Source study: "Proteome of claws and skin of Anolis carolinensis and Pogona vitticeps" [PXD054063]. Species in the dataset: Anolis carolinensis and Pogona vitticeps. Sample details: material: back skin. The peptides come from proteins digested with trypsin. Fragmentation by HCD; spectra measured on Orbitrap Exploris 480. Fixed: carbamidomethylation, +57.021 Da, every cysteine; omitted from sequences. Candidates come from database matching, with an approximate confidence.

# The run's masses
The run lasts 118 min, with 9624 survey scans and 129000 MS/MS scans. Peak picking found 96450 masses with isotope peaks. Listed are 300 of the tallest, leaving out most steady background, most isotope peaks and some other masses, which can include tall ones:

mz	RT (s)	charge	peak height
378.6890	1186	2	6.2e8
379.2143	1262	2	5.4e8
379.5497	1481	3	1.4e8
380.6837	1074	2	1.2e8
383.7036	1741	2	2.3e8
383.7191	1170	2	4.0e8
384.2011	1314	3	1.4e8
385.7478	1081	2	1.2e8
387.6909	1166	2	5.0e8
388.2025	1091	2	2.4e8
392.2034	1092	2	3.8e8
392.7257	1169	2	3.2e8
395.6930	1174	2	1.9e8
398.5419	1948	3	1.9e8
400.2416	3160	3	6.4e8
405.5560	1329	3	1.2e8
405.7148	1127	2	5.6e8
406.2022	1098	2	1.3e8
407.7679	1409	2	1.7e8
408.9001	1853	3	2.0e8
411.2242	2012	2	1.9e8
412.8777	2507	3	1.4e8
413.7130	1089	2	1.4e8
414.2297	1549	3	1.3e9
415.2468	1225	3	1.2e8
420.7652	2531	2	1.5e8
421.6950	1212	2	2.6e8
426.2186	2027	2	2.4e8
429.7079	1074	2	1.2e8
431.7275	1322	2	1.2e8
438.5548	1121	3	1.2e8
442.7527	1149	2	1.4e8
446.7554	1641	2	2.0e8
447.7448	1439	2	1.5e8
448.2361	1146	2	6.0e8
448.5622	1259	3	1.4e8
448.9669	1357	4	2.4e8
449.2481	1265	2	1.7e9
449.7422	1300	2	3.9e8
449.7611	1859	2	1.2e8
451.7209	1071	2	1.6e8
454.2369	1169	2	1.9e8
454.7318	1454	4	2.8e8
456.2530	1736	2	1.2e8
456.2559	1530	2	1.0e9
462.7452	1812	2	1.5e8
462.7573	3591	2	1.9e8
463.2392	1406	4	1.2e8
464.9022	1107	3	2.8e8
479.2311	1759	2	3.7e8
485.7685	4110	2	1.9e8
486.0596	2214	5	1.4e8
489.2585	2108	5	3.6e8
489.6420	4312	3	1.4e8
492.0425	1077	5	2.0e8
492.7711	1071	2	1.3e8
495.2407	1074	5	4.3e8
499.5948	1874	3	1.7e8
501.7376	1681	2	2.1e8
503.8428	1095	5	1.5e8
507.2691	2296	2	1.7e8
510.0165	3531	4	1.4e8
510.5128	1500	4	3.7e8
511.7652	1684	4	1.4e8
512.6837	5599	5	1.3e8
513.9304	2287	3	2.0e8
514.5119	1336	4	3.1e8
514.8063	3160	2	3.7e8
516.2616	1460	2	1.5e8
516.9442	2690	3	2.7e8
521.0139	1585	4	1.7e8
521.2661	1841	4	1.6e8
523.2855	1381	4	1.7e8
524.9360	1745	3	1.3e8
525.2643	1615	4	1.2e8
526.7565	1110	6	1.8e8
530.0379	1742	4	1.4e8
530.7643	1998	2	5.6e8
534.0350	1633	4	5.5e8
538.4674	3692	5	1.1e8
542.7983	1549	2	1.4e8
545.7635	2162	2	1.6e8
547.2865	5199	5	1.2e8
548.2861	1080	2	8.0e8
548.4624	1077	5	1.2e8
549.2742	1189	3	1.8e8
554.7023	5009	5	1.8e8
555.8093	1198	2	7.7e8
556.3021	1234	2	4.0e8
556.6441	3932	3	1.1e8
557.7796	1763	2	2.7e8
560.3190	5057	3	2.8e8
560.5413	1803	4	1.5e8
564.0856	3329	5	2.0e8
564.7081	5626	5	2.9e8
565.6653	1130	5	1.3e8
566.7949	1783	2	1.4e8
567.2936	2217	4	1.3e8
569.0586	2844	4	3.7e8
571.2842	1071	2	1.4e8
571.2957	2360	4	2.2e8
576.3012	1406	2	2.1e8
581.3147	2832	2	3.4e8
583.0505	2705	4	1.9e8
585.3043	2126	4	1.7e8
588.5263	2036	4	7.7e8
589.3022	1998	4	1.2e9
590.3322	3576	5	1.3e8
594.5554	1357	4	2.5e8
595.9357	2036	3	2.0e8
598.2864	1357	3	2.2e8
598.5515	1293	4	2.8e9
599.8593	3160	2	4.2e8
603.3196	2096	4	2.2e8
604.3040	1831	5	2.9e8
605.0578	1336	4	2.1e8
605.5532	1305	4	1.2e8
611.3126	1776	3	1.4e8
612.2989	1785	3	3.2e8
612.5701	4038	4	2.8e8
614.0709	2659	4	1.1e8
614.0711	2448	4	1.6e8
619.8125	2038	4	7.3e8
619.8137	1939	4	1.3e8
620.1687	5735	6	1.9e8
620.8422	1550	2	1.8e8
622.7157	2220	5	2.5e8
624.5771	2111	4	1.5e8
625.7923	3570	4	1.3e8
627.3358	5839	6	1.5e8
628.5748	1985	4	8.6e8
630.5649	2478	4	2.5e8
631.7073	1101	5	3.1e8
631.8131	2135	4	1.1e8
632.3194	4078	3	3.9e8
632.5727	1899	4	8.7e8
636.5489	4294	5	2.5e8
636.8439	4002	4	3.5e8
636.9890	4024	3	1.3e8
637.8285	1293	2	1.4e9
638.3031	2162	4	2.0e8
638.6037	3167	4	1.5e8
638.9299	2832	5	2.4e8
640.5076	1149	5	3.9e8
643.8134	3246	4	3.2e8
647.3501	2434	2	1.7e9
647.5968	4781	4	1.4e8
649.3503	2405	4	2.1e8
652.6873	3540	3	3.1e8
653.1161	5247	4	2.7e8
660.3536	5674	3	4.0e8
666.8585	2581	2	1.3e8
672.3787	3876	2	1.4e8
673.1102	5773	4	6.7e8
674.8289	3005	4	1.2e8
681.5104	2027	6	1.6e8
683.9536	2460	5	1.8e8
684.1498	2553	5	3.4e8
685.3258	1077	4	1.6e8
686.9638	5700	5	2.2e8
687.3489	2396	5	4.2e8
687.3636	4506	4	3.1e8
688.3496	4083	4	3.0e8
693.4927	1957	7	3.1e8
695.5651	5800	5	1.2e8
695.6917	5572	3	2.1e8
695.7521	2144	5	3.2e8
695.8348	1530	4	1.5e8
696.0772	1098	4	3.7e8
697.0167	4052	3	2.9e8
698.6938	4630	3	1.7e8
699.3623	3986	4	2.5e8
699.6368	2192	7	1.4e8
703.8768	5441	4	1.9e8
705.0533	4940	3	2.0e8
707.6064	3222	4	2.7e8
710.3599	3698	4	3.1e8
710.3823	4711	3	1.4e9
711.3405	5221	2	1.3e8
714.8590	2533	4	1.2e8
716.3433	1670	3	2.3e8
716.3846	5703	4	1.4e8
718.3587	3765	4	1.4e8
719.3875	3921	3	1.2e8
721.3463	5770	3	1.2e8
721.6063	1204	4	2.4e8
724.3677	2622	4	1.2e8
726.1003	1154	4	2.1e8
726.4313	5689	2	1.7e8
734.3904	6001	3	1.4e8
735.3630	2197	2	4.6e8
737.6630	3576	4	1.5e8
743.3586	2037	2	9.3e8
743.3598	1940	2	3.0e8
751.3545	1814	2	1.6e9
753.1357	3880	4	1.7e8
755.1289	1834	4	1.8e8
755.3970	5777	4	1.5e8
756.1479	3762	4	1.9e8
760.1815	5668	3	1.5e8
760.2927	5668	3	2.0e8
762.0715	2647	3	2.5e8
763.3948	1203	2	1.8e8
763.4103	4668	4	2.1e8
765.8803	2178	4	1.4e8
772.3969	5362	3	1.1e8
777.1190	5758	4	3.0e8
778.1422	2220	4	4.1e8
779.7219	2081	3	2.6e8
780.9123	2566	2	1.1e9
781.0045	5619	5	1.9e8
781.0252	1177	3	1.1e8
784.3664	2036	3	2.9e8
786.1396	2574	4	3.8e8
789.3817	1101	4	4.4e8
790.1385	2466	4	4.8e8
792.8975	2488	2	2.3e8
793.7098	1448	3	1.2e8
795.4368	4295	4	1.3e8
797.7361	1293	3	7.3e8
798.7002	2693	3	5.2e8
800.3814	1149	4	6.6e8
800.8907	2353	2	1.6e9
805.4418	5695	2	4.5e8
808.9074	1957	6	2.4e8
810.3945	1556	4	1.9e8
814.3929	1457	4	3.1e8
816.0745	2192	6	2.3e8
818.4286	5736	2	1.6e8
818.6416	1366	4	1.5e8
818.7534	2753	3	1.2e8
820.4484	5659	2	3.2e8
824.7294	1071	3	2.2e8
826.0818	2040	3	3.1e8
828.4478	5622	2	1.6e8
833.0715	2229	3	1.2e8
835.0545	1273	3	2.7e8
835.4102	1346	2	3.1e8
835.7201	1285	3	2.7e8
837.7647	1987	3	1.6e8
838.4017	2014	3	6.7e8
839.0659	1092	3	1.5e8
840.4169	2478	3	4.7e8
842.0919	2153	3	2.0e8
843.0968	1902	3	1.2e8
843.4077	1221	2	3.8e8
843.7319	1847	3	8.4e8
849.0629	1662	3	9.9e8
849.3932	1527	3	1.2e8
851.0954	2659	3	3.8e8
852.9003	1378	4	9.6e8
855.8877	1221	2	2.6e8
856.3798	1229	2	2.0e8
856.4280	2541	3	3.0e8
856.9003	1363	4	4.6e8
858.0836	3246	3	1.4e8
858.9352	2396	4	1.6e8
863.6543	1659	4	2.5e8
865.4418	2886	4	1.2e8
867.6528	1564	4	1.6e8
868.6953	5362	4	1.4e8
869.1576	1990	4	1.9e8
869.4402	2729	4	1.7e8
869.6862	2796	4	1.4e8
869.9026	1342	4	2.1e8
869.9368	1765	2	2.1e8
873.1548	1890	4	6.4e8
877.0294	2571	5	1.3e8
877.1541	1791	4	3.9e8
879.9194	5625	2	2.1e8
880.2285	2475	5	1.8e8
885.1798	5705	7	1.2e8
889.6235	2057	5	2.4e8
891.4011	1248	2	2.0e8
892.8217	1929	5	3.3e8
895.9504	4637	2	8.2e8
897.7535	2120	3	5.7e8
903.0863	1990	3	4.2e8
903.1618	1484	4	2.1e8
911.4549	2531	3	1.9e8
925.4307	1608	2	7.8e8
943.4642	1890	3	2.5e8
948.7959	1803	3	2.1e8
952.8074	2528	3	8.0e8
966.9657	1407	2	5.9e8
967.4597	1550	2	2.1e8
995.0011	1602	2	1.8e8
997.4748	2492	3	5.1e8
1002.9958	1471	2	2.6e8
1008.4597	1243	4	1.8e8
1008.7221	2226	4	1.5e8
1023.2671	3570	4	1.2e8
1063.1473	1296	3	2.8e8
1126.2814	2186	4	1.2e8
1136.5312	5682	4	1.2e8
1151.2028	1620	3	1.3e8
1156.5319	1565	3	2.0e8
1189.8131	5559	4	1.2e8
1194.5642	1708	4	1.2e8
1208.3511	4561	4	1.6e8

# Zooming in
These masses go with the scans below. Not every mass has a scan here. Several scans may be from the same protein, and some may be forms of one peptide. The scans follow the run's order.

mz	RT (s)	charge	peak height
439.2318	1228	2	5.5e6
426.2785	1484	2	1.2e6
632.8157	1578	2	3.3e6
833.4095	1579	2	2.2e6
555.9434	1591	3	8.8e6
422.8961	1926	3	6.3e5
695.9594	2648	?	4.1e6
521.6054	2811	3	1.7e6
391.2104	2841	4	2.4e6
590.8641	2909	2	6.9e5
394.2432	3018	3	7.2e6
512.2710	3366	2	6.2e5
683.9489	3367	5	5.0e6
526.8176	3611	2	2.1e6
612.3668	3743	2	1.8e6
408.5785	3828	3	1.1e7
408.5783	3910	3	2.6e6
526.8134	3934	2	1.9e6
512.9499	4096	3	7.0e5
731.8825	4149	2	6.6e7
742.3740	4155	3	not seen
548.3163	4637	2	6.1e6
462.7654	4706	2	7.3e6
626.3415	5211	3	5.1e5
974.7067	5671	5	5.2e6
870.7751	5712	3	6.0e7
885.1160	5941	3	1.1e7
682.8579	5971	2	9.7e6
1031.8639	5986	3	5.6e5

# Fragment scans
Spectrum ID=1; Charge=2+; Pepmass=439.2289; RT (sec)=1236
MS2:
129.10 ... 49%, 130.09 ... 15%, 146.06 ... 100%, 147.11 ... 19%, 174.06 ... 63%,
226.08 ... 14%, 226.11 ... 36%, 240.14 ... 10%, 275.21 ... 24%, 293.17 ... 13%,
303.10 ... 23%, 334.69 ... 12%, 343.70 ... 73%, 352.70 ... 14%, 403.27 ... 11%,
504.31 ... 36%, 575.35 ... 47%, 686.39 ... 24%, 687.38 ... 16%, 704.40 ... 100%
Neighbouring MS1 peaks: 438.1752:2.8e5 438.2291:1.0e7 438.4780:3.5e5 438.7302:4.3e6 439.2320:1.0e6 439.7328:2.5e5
Leading candidate: [Acetyl]-MEATQKK
Probability correct: 99%
Protein: NmrA-like family domain-containing protein 1 (LOC110091289, A0ABM5FIG8)
Interpreted peaks: 147.11 y1 | 275.21 y2 | 403.27 y3 | 504.31 y4 | 575.35 y5 | 704.40 y6 | 352.70 y6(2+) | 174.06 b1 | 303.10 b2 | 129.10 y1-18 | 130.09 y1-17 | 686.39 y6-18 | 687.38 y6-17 | 343.70 y6-18(2+) | 146.06 a1

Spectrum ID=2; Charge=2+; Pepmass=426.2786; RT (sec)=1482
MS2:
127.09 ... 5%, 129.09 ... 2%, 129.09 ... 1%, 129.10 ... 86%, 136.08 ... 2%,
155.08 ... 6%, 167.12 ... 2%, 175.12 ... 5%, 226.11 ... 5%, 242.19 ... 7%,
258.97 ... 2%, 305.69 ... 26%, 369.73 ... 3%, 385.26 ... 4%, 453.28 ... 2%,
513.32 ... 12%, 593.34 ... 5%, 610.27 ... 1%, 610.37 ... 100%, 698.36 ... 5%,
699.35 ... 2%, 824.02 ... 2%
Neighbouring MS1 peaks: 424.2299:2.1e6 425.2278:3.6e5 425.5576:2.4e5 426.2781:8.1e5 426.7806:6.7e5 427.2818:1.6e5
Leading candidate: LKPGAPLR
Probability correct: 85%
Interpreted peaks: 175.12 y1 | 385.26 y3 | 513.32 y5 | 610.37 y6 | 305.69 y6(2+) | 369.73 y7(2+) | 242.19 b2 | 593.34 y6-17 | 127.09 internal-PG-28 | 155.08 internal-PG

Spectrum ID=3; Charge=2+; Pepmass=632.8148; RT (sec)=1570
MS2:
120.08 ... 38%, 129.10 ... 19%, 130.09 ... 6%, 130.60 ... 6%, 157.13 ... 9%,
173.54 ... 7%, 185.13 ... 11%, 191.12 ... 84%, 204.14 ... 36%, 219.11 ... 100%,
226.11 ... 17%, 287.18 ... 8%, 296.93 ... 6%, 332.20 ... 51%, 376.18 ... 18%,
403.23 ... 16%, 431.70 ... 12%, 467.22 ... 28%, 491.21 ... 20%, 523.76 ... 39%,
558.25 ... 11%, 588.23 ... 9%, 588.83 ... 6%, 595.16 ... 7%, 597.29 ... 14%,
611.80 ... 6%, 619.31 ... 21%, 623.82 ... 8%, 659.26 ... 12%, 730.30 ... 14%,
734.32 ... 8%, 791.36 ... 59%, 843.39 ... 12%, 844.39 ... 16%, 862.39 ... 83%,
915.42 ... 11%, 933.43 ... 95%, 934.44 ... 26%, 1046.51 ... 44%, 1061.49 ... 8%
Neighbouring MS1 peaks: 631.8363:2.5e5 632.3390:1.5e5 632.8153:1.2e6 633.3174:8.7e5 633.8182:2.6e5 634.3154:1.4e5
Leading candidate: AFLAAGDKDGDGK
Probability correct: 99%
Protein: Parvalbumin (PVALB, A0A6J0T480)
Interpreted peaks: 204.14 y2 | 376.18 y4 | 491.21 y5 | 619.31 y6 | 791.36 y8 | 862.39 y9 | 431.70 y9(2+) | 933.43 y10 | 467.22 y10(2+) | 1046.51 y11 | 523.76 y11(2+) | 597.29 y12(2+) | 219.11 b2 | 332.20 b3 | 403.23 b4 | 1061.49 b11 | 129.10 y1-18 | 130.09 y1-17 | 844.39 y9-18 | 915.42 y10-18 | 191.12 a2 | 157.13 internal-LA-28 | 185.13 internal-LA | 120.08 imm F

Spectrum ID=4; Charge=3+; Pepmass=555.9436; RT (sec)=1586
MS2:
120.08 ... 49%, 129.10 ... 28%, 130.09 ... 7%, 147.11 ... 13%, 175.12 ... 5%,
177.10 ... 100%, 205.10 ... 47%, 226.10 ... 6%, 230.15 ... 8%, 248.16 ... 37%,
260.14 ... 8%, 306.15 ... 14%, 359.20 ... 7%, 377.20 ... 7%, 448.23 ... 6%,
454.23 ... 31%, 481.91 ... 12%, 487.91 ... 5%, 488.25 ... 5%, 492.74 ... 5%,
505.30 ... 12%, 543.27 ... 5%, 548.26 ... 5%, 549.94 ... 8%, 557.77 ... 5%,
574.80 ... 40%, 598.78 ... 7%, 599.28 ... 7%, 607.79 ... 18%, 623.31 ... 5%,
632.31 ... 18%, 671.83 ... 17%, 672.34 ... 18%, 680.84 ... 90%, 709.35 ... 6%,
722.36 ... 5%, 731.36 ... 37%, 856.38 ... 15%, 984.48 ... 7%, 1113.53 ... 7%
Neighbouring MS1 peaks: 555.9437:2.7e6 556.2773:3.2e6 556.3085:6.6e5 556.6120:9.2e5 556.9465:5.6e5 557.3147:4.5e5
Leading candidate: GFTPDGRDLSDKETK
Probability correct: 99%
Protein: Parvalbumin (PVALB, A0A6J0T480)
Interpreted peaks: 147.11 y1 | 248.16 y2 | 377.20 y3 | 505.30 y4 | 574.80 y10(2+) | 632.31 y11(2+) | 680.84 y12(2+) | 454.23 y12(3+) | 731.36 y13(2+) | 487.91 y13(3+) | 205.10 b2 | 306.15 b3 | 129.10 y1-18 | 130.09 y1-17 | 230.15 y2-18 | 359.20 y3-18 | 623.31 y11-18(2+) | 671.83 y12-18(2+) | 722.36 y13-18(2+) | 177.10 a2 | 549.94 precursor-18(3+) | 120.08 imm F | 488.25 y13(3+)+i | 672.34 y12-18(2+)+i

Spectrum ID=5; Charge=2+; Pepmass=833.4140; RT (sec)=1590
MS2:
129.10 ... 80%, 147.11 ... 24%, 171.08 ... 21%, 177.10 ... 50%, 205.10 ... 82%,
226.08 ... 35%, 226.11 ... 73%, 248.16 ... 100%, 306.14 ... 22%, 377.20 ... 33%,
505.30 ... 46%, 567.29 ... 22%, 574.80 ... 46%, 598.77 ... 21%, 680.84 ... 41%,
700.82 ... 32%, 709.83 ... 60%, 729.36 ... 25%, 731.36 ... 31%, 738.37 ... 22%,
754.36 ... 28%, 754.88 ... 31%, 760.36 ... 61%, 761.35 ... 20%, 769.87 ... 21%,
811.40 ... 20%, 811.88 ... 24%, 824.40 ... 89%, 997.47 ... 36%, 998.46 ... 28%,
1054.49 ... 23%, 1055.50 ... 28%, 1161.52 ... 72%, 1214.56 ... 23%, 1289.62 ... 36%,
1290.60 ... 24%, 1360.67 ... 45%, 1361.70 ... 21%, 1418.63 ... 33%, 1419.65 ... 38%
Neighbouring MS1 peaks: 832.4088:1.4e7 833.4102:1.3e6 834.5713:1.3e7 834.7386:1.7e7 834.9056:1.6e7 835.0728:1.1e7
The same neutral mass as scan 4, in a different charge state and at about the same time. Recurring here: scan 4's b2, b3, y1, y2, y3, y4, y10(2+) and y12(2+).
Leading candidate: GFTPDGRDLSDKETK
Probability correct: 99%
Protein: Parvalbumin (PVALB, A0A6J0T480)
Interpreted peaks: 147.11 y1 | 248.16 y2 | 377.20 y3 | 505.30 y4 | 574.80 y10(2+) | 1360.67 y12 | 680.84 y12(2+) | 205.10 b2 | 306.14 b3 | 731.36 b7 | 1161.52 b11 | 1289.62 b12 | 709.83 b13(2+) | 760.36 b14(2+) | 129.10 y1-18 | 700.82 b13-18(2+) | 177.10 a2 | 824.40 precursor-18(2+)

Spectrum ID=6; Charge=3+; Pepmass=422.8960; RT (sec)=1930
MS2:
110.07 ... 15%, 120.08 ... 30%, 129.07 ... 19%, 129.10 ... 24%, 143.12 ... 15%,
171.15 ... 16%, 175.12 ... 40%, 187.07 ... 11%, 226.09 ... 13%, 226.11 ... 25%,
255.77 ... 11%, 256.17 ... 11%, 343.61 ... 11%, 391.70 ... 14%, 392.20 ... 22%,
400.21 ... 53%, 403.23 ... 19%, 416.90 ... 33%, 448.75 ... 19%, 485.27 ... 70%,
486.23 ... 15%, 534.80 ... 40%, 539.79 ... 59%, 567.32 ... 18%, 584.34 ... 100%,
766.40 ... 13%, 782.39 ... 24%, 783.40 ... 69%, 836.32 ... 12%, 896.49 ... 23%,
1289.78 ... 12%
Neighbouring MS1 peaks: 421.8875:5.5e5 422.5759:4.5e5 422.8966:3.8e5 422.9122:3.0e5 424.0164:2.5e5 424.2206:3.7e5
Leading candidate: AGELISETKYR
Probability correct: 90%
Protein: Nebulin-related-anchoring protein isoform X1 (NRAP, A0A6J0SP25)
Interpreted peaks: 175.12 y1 | 567.32 y4 | 783.40 y6 | 392.20 y6(2+) | 896.49 y7 | 448.75 y7(2+) | 129.07 b2

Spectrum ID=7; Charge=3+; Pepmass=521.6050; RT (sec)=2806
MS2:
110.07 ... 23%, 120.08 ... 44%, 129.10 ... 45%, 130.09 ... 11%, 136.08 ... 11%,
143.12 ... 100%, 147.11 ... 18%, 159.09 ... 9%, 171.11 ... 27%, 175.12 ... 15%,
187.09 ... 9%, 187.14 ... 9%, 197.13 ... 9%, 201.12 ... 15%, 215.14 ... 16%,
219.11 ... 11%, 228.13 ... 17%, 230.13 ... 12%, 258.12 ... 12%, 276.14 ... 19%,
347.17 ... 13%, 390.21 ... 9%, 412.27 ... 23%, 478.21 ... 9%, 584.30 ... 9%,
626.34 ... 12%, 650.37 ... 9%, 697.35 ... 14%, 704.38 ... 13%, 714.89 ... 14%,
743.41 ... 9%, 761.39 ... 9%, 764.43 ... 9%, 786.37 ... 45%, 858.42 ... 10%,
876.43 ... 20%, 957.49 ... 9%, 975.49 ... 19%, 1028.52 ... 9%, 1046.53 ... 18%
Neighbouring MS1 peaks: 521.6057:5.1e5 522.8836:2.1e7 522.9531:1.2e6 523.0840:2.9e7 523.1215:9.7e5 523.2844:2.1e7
Leading candidate: AVGAFAAVDSFN[Deamidated]HKK
Probability correct: 95%
Protein: Parvalbumin (PVALB, A0A6J0T480)
Interpreted peaks: 147.11 y1 | 412.27 y3 | 761.39 y6 | 876.43 y7 | 975.49 y8 | 1046.53 y9 | 171.11 b2 | 228.13 b3 | 129.10 y1-18 | 130.09 y1-17 | 858.42 y7-18 | 957.49 y8-18 | 1028.52 y9-18 | 143.12 a2 | 219.11 internal-AF | 276.14 internal-GAF | 347.17 internal-GAFA | 110.07 imm H | 120.08 imm F

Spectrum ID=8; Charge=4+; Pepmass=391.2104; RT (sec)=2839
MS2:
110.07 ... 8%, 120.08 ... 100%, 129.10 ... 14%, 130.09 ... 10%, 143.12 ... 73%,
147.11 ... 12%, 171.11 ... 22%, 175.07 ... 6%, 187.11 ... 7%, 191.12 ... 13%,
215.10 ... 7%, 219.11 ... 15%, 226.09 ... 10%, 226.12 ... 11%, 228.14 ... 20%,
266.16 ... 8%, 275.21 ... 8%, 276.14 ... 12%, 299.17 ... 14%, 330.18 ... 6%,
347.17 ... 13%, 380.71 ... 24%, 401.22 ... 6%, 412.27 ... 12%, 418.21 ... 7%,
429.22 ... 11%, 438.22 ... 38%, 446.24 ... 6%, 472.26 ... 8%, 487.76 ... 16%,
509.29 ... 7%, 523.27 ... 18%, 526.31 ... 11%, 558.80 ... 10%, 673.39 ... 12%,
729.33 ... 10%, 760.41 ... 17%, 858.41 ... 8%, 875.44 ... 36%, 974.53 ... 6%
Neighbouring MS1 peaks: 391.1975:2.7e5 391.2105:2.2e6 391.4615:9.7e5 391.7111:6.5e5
Relative to scan 7, this peptide measures about 0.98 Da lighter. Shared peaks include scan 7's b2, b3, y1 and y3. Moved by the same mass: scan 7's y6 to 760.41, y7 to 875.44.
Leading candidate: AVGAFAAVDSFNHKK
Probability correct: 99%
Protein: Parvalbumin (PVALB, A0A6J0T480)
Interpreted peaks: 147.11 y1 | 275.21 y2 | 412.27 y3 | 526.31 y4 | 673.39 y5 | 760.41 y6 | 380.71 y6(2+) | 875.44 y7 | 438.22 y7(2+) | 487.76 y8(2+) | 523.27 y9(2+) | 558.80 y10(2+) | 171.11 b2 | 228.14 b3 | 299.17 b4 | 446.24 b5 | 129.10 y1-18 | 130.09 y1-17 | 509.29 y4-17 | 858.41 y7-17 | 429.22 y7-18(2+) | 143.12 a2 | 187.11 internal-VD-28 | 191.12 internal-AF-28 | 215.10 internal-VD | 219.11 internal-AF | 266.16 internal-HK | 276.14 internal-GAF | 347.17 internal-GAFA | 110.07 imm H | 120.08 imm F

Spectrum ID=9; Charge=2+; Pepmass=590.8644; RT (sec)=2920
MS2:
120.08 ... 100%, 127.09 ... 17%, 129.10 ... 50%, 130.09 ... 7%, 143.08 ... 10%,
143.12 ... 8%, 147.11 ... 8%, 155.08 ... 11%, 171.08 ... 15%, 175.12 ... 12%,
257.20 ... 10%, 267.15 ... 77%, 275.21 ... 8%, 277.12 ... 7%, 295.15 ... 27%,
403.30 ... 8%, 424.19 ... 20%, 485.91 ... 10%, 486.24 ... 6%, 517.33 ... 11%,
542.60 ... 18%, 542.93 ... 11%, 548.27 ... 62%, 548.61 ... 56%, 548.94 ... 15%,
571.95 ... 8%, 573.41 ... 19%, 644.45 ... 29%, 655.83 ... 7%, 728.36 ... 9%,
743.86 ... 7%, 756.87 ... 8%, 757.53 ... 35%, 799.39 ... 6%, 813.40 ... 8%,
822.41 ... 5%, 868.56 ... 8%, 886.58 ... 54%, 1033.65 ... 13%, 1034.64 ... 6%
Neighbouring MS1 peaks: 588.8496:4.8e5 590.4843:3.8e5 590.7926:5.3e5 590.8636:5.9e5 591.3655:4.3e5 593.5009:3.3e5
Leading candidate: FFELAGLKKK
Probability correct: 99%
Protein: Parvalbumin (PVALB, A0A6J0T480)
Interpreted peaks: 147.11 y1 | 275.21 y2 | 403.30 y3 | 573.41 y5 | 644.45 y6 | 757.53 y7 | 886.58 y8 | 1033.65 y9 | 517.33 y9(2+) | 295.15 b2 | 424.19 b3 | 129.10 y1-18 | 130.09 y1-17 | 257.20 y2-18 | 868.56 y8-18 | 267.15 a2 | 277.12 internal-FE | 120.08 imm F

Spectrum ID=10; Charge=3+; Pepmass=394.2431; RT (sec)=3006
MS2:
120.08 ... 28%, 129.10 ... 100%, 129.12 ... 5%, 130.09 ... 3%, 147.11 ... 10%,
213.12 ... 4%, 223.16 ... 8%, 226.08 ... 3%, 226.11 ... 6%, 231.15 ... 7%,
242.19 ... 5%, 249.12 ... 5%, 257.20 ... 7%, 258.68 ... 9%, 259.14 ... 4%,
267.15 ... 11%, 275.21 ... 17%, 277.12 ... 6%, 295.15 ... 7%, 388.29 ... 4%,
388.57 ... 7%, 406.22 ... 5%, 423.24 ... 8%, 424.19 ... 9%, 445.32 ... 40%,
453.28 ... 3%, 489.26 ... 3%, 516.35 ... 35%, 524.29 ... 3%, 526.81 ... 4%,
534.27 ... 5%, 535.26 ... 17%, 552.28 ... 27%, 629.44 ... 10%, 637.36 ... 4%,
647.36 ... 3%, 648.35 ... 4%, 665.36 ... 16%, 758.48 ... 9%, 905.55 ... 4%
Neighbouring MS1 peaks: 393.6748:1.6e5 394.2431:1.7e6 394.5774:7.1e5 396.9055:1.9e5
Leading candidate: KFFELAGLKK
Probability correct: 99%
Protein: Parvalbumin (PVALB, A0A6J0T480)
Interpreted peaks: 147.11 y1 | 275.21 y2 | 388.29 y3 | 445.32 y4 | 223.16 y4(2+) | 516.35 y5 | 258.68 y5(2+) | 629.44 y6 | 758.48 y7 | 905.55 y8 | 453.28 y8(2+) | 526.81 y9(2+) | 423.24 b3 | 552.28 b4 | 665.36 b5 | 129.10 y1-18 | 130.09 y1-17 | 257.20 y2-18 | 259.14 b2-17 | 406.22 b3-17 | 534.27 b4-18 | 535.26 b4-17 | 647.36 b5-18 | 648.35 b5-17 | 524.29 a4 | 388.57 precursor-17(3+) | 242.19 internal-LK | 249.12 internal-FE-28 | 267.15 internal-FF-28 | 277.12 internal-FE | 295.15 internal-FF | 424.19 internal-FFE | 120.08 imm F

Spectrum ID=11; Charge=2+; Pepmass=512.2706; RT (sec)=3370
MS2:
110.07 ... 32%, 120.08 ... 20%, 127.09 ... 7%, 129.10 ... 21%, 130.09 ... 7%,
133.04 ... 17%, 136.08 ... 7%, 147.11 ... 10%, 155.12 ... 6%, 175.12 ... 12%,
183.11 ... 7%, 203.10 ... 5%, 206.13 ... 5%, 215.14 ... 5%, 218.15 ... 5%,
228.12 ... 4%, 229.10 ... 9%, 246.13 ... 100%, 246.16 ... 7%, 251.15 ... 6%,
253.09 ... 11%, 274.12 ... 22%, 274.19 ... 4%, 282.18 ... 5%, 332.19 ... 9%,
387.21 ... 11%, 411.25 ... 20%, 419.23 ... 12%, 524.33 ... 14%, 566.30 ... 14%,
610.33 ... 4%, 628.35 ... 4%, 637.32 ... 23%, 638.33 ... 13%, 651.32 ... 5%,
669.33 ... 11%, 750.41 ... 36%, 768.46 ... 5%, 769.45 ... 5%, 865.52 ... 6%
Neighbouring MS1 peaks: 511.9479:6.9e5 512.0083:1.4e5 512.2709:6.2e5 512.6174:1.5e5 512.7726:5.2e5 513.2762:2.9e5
Leading candidate: CLLAFSNAK
Probability correct: 99%
Protein: Tetranectin (CLEC3B, A0A6J0UYI7)
Interpreted peaks: 147.11 y1 | 218.15 y2 | 332.19 y3 | 419.23 y4 | 566.30 y5 | 750.41 y7 | 274.12 b2 | 387.21 b3 | 129.10 y1-18 | 130.09 y1-17 | 133.04 a1 | 246.13 a2 | 120.08 imm F

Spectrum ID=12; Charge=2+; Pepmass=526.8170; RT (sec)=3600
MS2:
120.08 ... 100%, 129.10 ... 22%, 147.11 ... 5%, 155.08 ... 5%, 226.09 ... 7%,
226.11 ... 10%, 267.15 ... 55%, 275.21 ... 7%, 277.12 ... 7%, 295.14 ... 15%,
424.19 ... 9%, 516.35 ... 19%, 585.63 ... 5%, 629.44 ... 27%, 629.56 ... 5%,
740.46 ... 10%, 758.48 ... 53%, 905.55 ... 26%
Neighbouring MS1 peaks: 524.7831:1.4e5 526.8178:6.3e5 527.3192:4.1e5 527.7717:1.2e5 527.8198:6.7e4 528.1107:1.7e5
Compared with scan 10, the neutral mass is about 128.09 Da lighter. Shared peaks include scan 10's y1, y2, y5, y6, y7 and y8. Moved by the same mass: that scan's b3 to 295.14 (b2 here), b4 to 424.19 (b3 here).
Leading candidate: FFELAGLKK
Probability correct: 90%
Protein: Parvalbumin (PVALB, A0A6J0T480)
Interpreted peaks: 147.11 y1 | 275.21 y2 | 516.35 y5 | 629.44 y6 | 758.48 y7 | 905.55 y8 | 295.14 b2 | 424.19 b3 | 129.10 y1-18 | 740.46 y7-18 | 267.15 a2 | 277.12 internal-FE | 120.08 imm F

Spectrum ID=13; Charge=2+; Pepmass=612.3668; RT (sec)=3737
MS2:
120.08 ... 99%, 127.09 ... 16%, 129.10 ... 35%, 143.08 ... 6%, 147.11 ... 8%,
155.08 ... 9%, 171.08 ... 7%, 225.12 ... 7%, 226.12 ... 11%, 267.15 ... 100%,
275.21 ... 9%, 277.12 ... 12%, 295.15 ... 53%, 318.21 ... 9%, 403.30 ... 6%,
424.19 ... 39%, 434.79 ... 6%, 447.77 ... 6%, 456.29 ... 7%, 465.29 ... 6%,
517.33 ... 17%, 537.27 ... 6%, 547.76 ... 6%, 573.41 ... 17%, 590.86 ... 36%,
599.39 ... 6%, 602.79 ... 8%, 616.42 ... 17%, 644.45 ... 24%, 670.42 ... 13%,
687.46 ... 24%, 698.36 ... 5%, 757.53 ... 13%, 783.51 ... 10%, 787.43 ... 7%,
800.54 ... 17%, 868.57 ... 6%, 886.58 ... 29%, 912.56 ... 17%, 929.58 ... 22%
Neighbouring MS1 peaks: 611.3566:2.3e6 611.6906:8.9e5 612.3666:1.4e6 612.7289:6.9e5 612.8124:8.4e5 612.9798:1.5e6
Leading candidate: FFELAGLK[Carbamyl]KK
Probability correct: 35%
Alternative assignments: FFELAGLKK[Carbamyl]K (prob. 25%)
These differ only in where the modification sits.
Protein: Parvalbumin (PVALB, A0A6J0T480), if the peptide is right
Interpreted peaks for the first candidate: 147.11 y1 | 275.21 y2 | 616.42 y5 | 687.46 y6 | 800.54 y7 | 929.58 y8 | 465.29 y8(2+) | 295.15 b2 | 424.19 b3 | 537.27 b4 | 129.10 y1-18 | 599.39 y5-17 | 670.42 y6-17 | 783.51 y7-17 | 912.56 y8-17 | 456.29 y8-18(2+) | 267.15 a2 | 277.12 internal-FE | 120.08 imm F

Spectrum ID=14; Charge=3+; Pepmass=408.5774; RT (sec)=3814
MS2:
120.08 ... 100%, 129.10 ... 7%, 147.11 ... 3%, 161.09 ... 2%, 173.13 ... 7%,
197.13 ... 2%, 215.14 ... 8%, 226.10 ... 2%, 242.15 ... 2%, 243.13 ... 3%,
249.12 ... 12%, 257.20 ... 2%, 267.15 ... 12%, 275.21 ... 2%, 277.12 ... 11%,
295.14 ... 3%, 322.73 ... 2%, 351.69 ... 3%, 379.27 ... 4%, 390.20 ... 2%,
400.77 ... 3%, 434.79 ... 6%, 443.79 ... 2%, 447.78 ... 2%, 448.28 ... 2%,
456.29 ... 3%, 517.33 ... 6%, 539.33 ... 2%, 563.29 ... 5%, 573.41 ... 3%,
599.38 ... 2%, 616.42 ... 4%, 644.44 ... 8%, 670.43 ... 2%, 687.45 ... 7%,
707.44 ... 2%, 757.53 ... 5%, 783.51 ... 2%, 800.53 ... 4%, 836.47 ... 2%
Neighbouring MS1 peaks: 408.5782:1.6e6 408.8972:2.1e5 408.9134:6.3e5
Leading candidate: no peptide assigned

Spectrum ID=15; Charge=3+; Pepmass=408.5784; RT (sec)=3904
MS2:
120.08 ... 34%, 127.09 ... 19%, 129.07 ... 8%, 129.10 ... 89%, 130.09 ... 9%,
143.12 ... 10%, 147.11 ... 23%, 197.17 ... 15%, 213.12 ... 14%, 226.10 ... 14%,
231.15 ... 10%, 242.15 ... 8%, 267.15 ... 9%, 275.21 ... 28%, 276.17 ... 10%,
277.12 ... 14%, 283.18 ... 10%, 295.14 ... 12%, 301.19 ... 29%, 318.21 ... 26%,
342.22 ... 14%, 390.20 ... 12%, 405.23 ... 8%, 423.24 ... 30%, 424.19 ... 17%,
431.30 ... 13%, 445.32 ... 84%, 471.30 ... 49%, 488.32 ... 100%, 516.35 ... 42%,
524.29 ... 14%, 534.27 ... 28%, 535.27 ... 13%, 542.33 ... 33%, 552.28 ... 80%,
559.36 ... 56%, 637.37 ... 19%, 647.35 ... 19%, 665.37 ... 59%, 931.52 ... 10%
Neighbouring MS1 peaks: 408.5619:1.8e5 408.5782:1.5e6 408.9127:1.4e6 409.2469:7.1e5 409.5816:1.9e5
Compared with scan 10, the neutral mass is about 43.01 Da heavier. Shared peaks include that scan's b3, b4, b5 and y1. Shifted by that mass: scan 10's y2 to 318.21, y3 to 431.30, y4 to 488.32, y5 to 559.36.
Leading candidate: KFFELAGLK[Carbamyl]K
Probability correct: 90%
Protein: Parvalbumin (PVALB, A0A6J0T480)
Interpreted peaks: 147.11 y1 | 318.21 y2 | 431.30 y3 | 488.32 y4 | 559.36 y5 | 276.17 b2 | 423.24 b3 | 552.28 b4 | 665.37 b5 | 129.10 y1-18 | 130.09 y1-17 | 301.19 y2-17 | 471.30 y4-17 | 542.33 y5-17 | 931.52 y8-17 | 405.23 b3-18 | 534.27 b4-18 | 647.35 b5-18 | 524.29 a4 | 637.37 a5 | 129.07 internal-AG | 242.15 internal-LAG | 267.15 internal-FF-28 | 277.12 internal-FE | 295.14 internal-FF | 342.22 internal-GLK[Carbamyl] | 390.20 internal-FEL | 424.19 internal-FFE | 120.08 imm F

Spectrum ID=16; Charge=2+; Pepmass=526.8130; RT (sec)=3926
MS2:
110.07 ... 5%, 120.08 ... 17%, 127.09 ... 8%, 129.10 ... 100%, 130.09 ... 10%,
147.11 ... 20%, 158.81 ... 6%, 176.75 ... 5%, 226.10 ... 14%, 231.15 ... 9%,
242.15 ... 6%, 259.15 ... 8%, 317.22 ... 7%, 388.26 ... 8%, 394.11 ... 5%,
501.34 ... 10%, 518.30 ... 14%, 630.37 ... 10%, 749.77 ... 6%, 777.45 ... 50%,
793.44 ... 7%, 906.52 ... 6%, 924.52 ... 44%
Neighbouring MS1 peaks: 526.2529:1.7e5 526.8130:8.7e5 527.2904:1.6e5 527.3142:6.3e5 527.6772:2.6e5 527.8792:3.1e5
Compared with scan 10, this peptide measures about 128.10 Da lighter. Recurring here: scan 10's y1. Shifted by that mass: scan 10's y4 to 317.22 (y3 here), y5 to 388.26 (y4 here), y6 to 501.34 (y5 here), y8 to 777.45 (y7 here).
Leading candidate: KFFELAGLK
Probability correct: 99%
Protein: Parvalbumin (PVALB, A0A6J0T480)
Interpreted peaks: 147.11 y1 | 317.22 y3 | 388.26 y4 | 501.34 y5 | 777.45 y7 | 924.52 y8 | 129.10 y1-18 | 130.09 y1-17 | 259.15 b2-17 | 518.30 precursor-17(2+) | 242.15 internal-LAG | 120.08 imm F

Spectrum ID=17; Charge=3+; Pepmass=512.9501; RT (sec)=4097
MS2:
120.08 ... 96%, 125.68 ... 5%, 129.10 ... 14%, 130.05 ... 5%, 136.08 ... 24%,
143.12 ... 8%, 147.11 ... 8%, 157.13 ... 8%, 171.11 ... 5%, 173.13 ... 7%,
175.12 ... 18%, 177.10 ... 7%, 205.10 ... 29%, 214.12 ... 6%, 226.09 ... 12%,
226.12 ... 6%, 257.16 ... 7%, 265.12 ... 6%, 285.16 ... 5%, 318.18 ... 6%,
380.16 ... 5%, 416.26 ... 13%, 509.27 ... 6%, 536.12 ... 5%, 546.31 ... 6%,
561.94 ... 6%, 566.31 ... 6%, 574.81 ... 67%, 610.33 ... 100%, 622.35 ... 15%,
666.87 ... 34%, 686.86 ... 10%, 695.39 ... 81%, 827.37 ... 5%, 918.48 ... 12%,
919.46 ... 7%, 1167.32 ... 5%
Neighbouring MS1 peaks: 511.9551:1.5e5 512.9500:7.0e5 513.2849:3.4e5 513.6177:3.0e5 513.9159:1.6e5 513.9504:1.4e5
Leading candidate: FGLAGGVFTRDIQR
Probability correct: 99%
Protein: 4-trimethylaminobutyraldehyde dehydrogenase isoform X1 (ALDH9A1, A0A6J0VAX6)
Interpreted peaks: 175.12 y1 | 416.26 y3 | 546.31 y9(2+) | 574.81 y10(2+) | 610.33 y11(2+) | 666.87 y12(2+) | 695.39 y13(2+) | 205.10 b2 | 318.18 b3 | 918.48 y7-17 | 566.31 y10-17(2+) | 686.86 y13-17(2+) | 177.10 a2 | 143.12 internal-GL-28 | 171.11 internal-GL | 214.12 internal-GGV | 120.08 imm F

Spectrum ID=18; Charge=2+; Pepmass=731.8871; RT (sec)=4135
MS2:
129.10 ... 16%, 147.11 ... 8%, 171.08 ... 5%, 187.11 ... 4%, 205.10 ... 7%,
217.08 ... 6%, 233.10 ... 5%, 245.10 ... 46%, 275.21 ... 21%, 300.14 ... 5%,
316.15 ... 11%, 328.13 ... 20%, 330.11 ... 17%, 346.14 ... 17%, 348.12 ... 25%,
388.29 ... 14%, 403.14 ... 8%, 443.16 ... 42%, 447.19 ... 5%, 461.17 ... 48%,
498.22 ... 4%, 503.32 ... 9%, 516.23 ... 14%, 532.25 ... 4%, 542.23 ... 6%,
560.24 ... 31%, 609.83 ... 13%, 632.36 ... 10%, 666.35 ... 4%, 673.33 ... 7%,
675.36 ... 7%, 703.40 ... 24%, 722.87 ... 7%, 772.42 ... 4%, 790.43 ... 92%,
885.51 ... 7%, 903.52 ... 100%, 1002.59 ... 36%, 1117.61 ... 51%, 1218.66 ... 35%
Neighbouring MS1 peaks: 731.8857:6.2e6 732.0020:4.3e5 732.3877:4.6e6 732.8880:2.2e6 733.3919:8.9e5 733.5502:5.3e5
Leading candidate: [Acetyl]-AMTDVLSAEDIKK
Probability correct: 90%
Protein: Parvalbumin (PVALB, A0A6J0T480)
Interpreted peaks: 147.11 y1 | 275.21 y2 | 388.29 y3 | 503.32 y4 | 632.36 y5 | 703.40 y6 | 790.43 y7 | 903.52 y8 | 1002.59 y9 | 1117.61 y10 | 1218.66 y11 | 609.83 y11(2+) | 675.36 y12(2+) | 245.10 b2 | 346.14 b3 | 461.17 b4 | 560.24 b5 | 673.33 b6 | 129.10 y1-18 | 772.42 y7-18 | 885.51 y8-18 | 666.35 y12-18(2+) | 328.13 b3-18 | 443.16 b4-18 | 542.23 b5-18 | 532.25 a5 | 722.87 precursor-18(2+) | 205.10 internal-MT-28 | 233.10 internal-MT | 316.15 internal-TDV | 330.11 internal-MTD-18 | 348.12 internal-MTD | 403.14 internal-SAED | 447.19 internal-MTDV

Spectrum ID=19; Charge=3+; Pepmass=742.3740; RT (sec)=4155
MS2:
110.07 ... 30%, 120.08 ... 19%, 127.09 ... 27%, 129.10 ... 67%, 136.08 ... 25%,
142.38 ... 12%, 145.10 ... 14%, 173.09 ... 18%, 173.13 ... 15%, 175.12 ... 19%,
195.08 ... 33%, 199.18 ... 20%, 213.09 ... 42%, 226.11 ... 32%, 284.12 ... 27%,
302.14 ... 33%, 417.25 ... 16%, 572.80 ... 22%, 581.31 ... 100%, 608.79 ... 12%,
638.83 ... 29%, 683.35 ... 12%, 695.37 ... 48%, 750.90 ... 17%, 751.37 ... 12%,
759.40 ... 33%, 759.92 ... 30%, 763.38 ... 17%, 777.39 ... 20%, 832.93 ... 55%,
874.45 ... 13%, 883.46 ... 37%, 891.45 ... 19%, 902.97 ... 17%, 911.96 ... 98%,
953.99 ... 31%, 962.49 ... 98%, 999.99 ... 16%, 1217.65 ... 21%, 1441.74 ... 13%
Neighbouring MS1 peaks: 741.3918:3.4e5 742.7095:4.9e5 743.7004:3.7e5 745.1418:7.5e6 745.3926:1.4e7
Leading candidate: [Acetyl]-STATGTFQLDQPLNYRGGTR
Probability correct: 90%
Protein: 4-trimethylaminobutyraldehyde dehydrogenase isoform X1 (ALDH9A1, A0A6J0VAX6)
Interpreted peaks: 175.12 y1 | 581.31 y10(2+) | 638.83 y11(2+) | 695.37 y12(2+) | 759.40 y13(2+) | 832.93 y14(2+) | 883.46 y15(2+) | 911.96 y16(2+) | 962.49 y17(2+) | 302.14 b3 | 572.80 y10-17(2+) | 874.45 y15-18(2+) | 902.97 y16-18(2+) | 213.09 b2-18 | 284.12 b3-18 | 145.10 internal-TA-28 | 173.09 internal-TA | 120.08 imm F | 136.08 imm Y

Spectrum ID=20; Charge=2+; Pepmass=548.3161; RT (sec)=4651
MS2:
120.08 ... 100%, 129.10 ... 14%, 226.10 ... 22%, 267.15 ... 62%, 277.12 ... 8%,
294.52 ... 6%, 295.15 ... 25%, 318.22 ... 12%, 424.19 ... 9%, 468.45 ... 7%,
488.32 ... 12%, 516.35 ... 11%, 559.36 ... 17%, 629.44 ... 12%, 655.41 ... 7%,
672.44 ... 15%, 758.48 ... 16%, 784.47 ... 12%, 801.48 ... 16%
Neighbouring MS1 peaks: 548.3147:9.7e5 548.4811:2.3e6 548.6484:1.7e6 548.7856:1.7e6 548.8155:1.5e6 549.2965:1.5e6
Compared with scan 12, the neutral mass is about 43.00 Da heavier. Shared peaks include scan 12's b2 and b3. Shifted by that mass: that scan's y2 to 318.22, y5 to 559.36, y6 to 672.44, y7 to 801.48.
Leading candidate: FFELAGLK[Carbamyl]K
Probability correct: 90%
Protein: Parvalbumin (PVALB, A0A6J0T480)
Interpreted peaks: 318.22 y2 | 488.32 y4 | 559.36 y5 | 672.44 y6 | 801.48 y7 | 295.15 b2 | 424.19 b3 | 129.10 y1-18 | 655.41 y6-17 | 784.47 y7-17 | 267.15 a2 | 120.08 imm F

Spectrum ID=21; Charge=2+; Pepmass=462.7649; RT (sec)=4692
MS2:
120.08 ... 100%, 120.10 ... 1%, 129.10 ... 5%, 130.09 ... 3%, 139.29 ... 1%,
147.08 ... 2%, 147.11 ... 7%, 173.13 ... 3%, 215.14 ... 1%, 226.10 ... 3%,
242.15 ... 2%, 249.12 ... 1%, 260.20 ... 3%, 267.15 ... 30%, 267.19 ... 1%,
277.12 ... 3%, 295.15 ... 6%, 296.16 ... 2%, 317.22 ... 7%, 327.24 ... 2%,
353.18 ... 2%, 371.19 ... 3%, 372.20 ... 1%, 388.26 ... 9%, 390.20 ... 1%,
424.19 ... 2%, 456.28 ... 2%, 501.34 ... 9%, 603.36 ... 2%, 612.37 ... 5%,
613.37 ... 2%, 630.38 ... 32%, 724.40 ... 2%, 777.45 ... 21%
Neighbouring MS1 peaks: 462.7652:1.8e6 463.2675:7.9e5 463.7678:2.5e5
Compared with scan 16, this peptide measures about 128.10 Da lighter. The peaks in common include scan 16's y1, y3, y4, y5 and y7.
Leading candidate: FFELAGLK
Probability correct: 99%
Protein: Parvalbumin (PVALB, A0A6J0T480)
Interpreted peaks: 147.11 y1 | 260.20 y2 | 317.22 y3 | 388.26 y4 | 501.34 y5 | 630.38 y6 | 777.45 y7 | 295.15 b2 | 424.19 b3 | 129.10 y1-18 | 130.09 y1-17 | 612.37 y6-18 | 267.15 a2 | 242.15 internal-LAG | 249.12 internal-FE-28 | 277.12 internal-FE | 371.19 internal-ELAG | 390.20 internal-FEL | 120.08 imm F

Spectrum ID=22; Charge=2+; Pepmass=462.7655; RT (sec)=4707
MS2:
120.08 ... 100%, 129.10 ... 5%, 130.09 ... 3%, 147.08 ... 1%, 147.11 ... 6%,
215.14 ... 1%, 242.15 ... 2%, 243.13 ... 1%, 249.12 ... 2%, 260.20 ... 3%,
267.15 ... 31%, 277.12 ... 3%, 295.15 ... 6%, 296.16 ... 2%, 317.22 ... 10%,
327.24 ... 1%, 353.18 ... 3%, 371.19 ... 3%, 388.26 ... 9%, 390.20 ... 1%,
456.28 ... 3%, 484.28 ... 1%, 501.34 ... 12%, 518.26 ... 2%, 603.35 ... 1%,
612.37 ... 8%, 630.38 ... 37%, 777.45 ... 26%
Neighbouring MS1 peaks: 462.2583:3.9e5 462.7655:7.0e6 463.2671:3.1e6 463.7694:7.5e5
The same precursor as scan 21 and at about the same time. Shared peaks include that scan's b2, y1, y2, y3, y4, y5, y6 and y7.
Leading candidate: FFELAGLK
Probability correct: 99%
Protein: Parvalbumin (PVALB, A0A6J0T480)
Interpreted peaks: 147.11 y1 | 260.20 y2 | 317.22 y3 | 388.26 y4 | 501.34 y5 | 630.38 y6 | 777.45 y7 | 295.15 b2 | 129.10 y1-18 | 130.09 y1-17 | 612.37 y6-18 | 267.15 a2 | 215.14 internal-EL-28 | 242.15 internal-LAG | 243.13 internal-EL | 249.12 internal-FE-28 | 277.12 internal-FE | 371.19 internal-ELAG | 390.20 internal-FEL | 120.08 imm F

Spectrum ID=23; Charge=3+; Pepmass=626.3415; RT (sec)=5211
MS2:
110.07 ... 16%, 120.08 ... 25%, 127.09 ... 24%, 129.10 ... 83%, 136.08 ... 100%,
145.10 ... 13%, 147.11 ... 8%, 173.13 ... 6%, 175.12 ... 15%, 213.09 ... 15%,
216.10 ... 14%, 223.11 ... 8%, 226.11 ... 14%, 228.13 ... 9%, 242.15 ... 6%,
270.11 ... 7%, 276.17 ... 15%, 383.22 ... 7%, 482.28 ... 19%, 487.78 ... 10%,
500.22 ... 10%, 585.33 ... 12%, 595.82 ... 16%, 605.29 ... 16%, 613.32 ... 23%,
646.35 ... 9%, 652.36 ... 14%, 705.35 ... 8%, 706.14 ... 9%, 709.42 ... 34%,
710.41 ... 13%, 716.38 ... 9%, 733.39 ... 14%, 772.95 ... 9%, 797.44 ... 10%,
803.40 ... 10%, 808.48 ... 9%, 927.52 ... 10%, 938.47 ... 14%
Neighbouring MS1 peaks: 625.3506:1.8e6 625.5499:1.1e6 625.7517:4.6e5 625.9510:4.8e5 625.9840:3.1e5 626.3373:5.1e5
Leading candidate: SQFHIPLDMVNLVHAR
Probability correct: 90%
Protein: Nebulin-related-anchoring protein isoform X1 (NRAP, A0A6J0SP25)
Interpreted peaks: 175.12 y1 | 383.22 y3 | 482.28 y4 | 709.42 y6 | 808.48 y7 | 216.10 b2 | 500.22 b4 | 613.32 b5 | 938.47 b8 | 110.07 imm H | 120.08 imm F

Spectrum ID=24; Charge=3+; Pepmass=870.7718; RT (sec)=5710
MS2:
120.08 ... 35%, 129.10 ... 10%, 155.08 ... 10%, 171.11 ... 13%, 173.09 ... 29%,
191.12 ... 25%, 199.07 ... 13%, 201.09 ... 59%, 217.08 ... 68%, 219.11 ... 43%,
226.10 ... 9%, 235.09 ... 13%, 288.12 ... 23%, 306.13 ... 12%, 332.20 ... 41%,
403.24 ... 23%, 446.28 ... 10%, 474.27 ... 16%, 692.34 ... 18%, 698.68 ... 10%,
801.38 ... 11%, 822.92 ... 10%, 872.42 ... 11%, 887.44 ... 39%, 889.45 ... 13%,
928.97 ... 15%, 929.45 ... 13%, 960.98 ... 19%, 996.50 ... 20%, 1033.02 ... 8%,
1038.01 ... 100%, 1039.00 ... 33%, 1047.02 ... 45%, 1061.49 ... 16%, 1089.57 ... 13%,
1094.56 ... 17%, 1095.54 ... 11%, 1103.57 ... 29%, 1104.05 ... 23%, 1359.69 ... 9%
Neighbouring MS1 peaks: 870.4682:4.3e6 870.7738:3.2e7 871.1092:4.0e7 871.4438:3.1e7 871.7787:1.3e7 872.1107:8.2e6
Compared with scan 3, this peptide measures about 1345.68 Da heavier. The peaks in common include that scan's b2, b3, b4 and b11.
Leading candidate: AFLAAGDKDGDGKIGIDEFATLVAES
Probability correct: 99%
Protein: Parvalbumin (PVALB, A0A6J0T480)
Interpreted peaks: 235.09 y2 | 306.13 y3 | 219.11 b2 | 332.20 b3 | 403.24 b4 | 474.27 b5 | 889.45 b9 | 1061.49 b11 | 1359.69 b14 | 822.92 b17(2+) | 887.44 b18(2+) | 960.98 b19(2+) | 996.50 b20(2+) | 1047.02 b21(2+) | 1103.57 b22(2+) | 217.08 y2-18 | 288.12 y3-18 | 1095.54 y22-18(2+) | 872.42 b9-17 | 929.45 b10-17 | 1038.01 b21-18(2+) | 1094.56 b22-18(2+) | 191.12 a2 | 446.28 a5 | 155.08 internal-AT-18 | 171.11 internal-IG | 173.09 internal-AT | 201.09 internal-AE | 120.08 imm F

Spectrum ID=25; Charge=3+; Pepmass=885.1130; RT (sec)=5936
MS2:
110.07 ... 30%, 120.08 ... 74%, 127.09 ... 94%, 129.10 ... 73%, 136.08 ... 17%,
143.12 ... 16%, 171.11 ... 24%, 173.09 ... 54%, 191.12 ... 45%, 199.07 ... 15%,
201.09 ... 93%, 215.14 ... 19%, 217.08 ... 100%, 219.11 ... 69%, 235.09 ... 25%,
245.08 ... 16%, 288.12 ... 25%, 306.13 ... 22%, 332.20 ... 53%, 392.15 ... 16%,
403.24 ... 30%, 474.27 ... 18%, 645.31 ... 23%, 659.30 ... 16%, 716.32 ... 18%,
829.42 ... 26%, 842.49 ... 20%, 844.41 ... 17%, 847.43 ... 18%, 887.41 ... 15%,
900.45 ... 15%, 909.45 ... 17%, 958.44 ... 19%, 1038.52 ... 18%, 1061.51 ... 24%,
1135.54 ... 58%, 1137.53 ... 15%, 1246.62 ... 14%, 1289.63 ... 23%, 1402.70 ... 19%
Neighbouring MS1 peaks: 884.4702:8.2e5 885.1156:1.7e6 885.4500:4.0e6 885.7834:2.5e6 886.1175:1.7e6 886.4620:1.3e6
Leading candidate: AFLAAGDKDGDGK[Carbamyl]IGIDEFATLVAES
Probability correct: 35%
Protein: Parvalbumin (PVALB, A0A6J0T480), if the peptide is right
Interpreted peaks: 235.09 y2 | 306.13 y3 | 219.11 b2 | 332.20 b3 | 403.24 b4 | 474.27 b5 | 1061.51 b11 | 1289.63 b13 | 645.31 b13(2+) | 1402.70 b14 | 844.41 b17(2+) | 217.08 y2-18 | 288.12 y3-18 | 191.12 a2 | 143.12 internal-IG-28 | 171.11 internal-IG | 173.09 internal-AT | 201.09 internal-AE | 215.14 internal-TL | 245.08 internal-DE | 392.15 internal-DEF | 120.08 imm F

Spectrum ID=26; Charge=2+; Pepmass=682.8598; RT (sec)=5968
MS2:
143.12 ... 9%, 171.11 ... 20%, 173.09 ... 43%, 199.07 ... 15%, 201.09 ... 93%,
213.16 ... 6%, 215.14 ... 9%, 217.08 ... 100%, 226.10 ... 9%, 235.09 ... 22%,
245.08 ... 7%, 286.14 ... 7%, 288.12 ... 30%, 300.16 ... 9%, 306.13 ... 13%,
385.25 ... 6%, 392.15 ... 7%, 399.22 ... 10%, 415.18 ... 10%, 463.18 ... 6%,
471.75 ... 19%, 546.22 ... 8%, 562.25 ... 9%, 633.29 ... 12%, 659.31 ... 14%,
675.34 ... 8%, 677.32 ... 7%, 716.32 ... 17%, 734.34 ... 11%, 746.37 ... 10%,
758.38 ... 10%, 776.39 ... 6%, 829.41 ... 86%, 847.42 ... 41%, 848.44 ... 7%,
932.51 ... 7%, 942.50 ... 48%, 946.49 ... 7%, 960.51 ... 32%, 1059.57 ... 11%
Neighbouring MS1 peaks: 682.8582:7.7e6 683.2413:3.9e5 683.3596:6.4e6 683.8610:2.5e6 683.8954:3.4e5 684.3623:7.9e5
Leading candidate: IGIDEFATLVAES
Probability correct: 90%
Protein: Parvalbumin (PVALB, A0A6J0T480)
Interpreted peaks: 235.09 y2 | 306.13 y3 | 171.11 b2 | 399.22 b4 | 675.34 b6 | 746.37 b7 | 847.42 b8 | 960.51 b9 | 1059.57 b10 | 217.08 y2-18 | 288.12 y3-18 | 829.41 b8-18 | 942.50 b9-18 | 143.12 a2 | 932.51 a9 | 173.09 internal-AT | 201.09 internal-AE | 213.16 internal-LV | 215.14 internal-TL | 245.08 internal-DE | 286.14 internal-GID | 300.16 internal-VAE | 385.25 internal-ATLV | 392.15 internal-DEF | 415.18 internal-GIDE | 463.18 internal-DEFA

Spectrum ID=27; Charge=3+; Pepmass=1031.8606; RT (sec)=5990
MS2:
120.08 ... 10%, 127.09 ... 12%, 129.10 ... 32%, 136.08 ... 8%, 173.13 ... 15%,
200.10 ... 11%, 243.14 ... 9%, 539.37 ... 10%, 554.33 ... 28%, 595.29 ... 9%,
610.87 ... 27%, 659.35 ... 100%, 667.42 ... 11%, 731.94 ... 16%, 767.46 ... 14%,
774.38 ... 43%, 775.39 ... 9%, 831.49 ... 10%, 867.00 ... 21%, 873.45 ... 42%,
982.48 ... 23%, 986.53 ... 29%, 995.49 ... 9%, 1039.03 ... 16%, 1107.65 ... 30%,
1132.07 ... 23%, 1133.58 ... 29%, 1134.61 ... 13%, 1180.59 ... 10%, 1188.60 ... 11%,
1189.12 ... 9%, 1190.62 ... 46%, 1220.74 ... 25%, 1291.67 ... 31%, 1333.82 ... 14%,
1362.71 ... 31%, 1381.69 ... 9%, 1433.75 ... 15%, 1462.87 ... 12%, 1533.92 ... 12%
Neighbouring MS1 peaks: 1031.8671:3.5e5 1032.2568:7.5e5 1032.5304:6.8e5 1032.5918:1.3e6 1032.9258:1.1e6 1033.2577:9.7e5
Leading candidate: SLGTETEIWLGINDLAAEGKWVDMTSTR
Probability correct: 60%
Protein: Tetranectin (CLEC3B, A0A6J0UYI7), if the peptide is right
Interpreted peaks: 595.29 y5 | 1180.59 y10 | 982.48 y18(2+) | 1039.03 y19(2+) | 1132.07 y20(2+) | 1188.60 y21(2+) | 774.38 y14-17(2+) | 173.13 a2

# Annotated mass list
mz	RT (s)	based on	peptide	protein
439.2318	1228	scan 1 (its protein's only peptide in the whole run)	[Acetyl]-MEATQKK	NmrA-like family domain-containing protein 1 (A0ABM5FIG8) (rests on one peptide)
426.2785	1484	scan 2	LKPGAPLR	-
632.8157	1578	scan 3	AFLAAGDKDGDGK	PVALB
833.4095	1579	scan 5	GFTPDGRDLSDKETK	PVALB
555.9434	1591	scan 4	GFTPDGRDLSDKETK	PVALB
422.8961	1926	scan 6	AGELISETKYR	NRAP
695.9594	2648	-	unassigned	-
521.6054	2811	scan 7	AVGAFAAVDSFN[Deamidated]HKK	PVALB
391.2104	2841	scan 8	AVGAFAAVDSFNHKK	PVALB
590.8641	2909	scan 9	FFELAGLKKK	PVALB
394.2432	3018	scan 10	KFFELAGLKK	PVALB
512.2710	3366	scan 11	CLLAFSNAK	CLEC3B
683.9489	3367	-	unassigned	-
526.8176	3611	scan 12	FFELAGLKK	PVALB
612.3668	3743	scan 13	FFELAGLK[Carbamyl]KK (only a guess)	PVALB, if the peptide is right
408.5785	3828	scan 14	unassigned	-
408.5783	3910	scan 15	KFFELAGLK[Carbamyl]K	PVALB
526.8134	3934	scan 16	KFFELAGLK	PVALB
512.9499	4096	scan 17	FGLAGGVFTRDIQR	ALDH9A1
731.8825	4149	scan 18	[Acetyl]-AMTDVLSAEDIKK	PVALB
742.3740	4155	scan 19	[Acetyl]-STATGTFQLDQPLNYRGGTR	ALDH9A1
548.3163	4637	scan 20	FFELAGLK[Carbamyl]K	PVALB
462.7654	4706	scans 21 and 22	FFELAGLK	PVALB
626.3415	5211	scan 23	SQFHIPLDMVNLVHAR	NRAP
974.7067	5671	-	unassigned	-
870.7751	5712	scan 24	AFLAAGDKDGDGKIGIDEFATLVAES	PVALB
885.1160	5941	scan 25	AFLAAGDKDGDGK[Carbamyl]IGIDEFATLVAES (only a guess)	PVALB, if the peptide is right
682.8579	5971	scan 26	IGIDEFATLVAES	PVALB
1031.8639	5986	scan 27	SLGTETEIWLGINDLAAEGKWVDMTSTR (uncertain)	CLEC3B, if the peptide is right

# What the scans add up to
- Scans 3, 4, 5, 7, 8, 9, 10, 12, 15, 16, 18, 20, 21, 22, 24 and 26: 11 peptides of Parvalbumin (PVALB, A0A6J0T480). These scans cover residues 2-39 and 70-110 of its 110 residues. Scans 13 and 25 may belong here too.
- Scans 6 and 23: 2 peptides of Nebulin-related-anchoring protein isoform X1 (NRAP, A0A6J0SP25). These scans cover residues 1104-1119 and 1430-1440 of its 1728 residues.
- Scans 17 and 19: 2 peptides of 4-trimethylaminobutyraldehyde dehydrogenase isoform X1 (ALDH9A1, A0A6J0VAX6). These scans cover residues 23-42 and 440-453 of its 517 residues.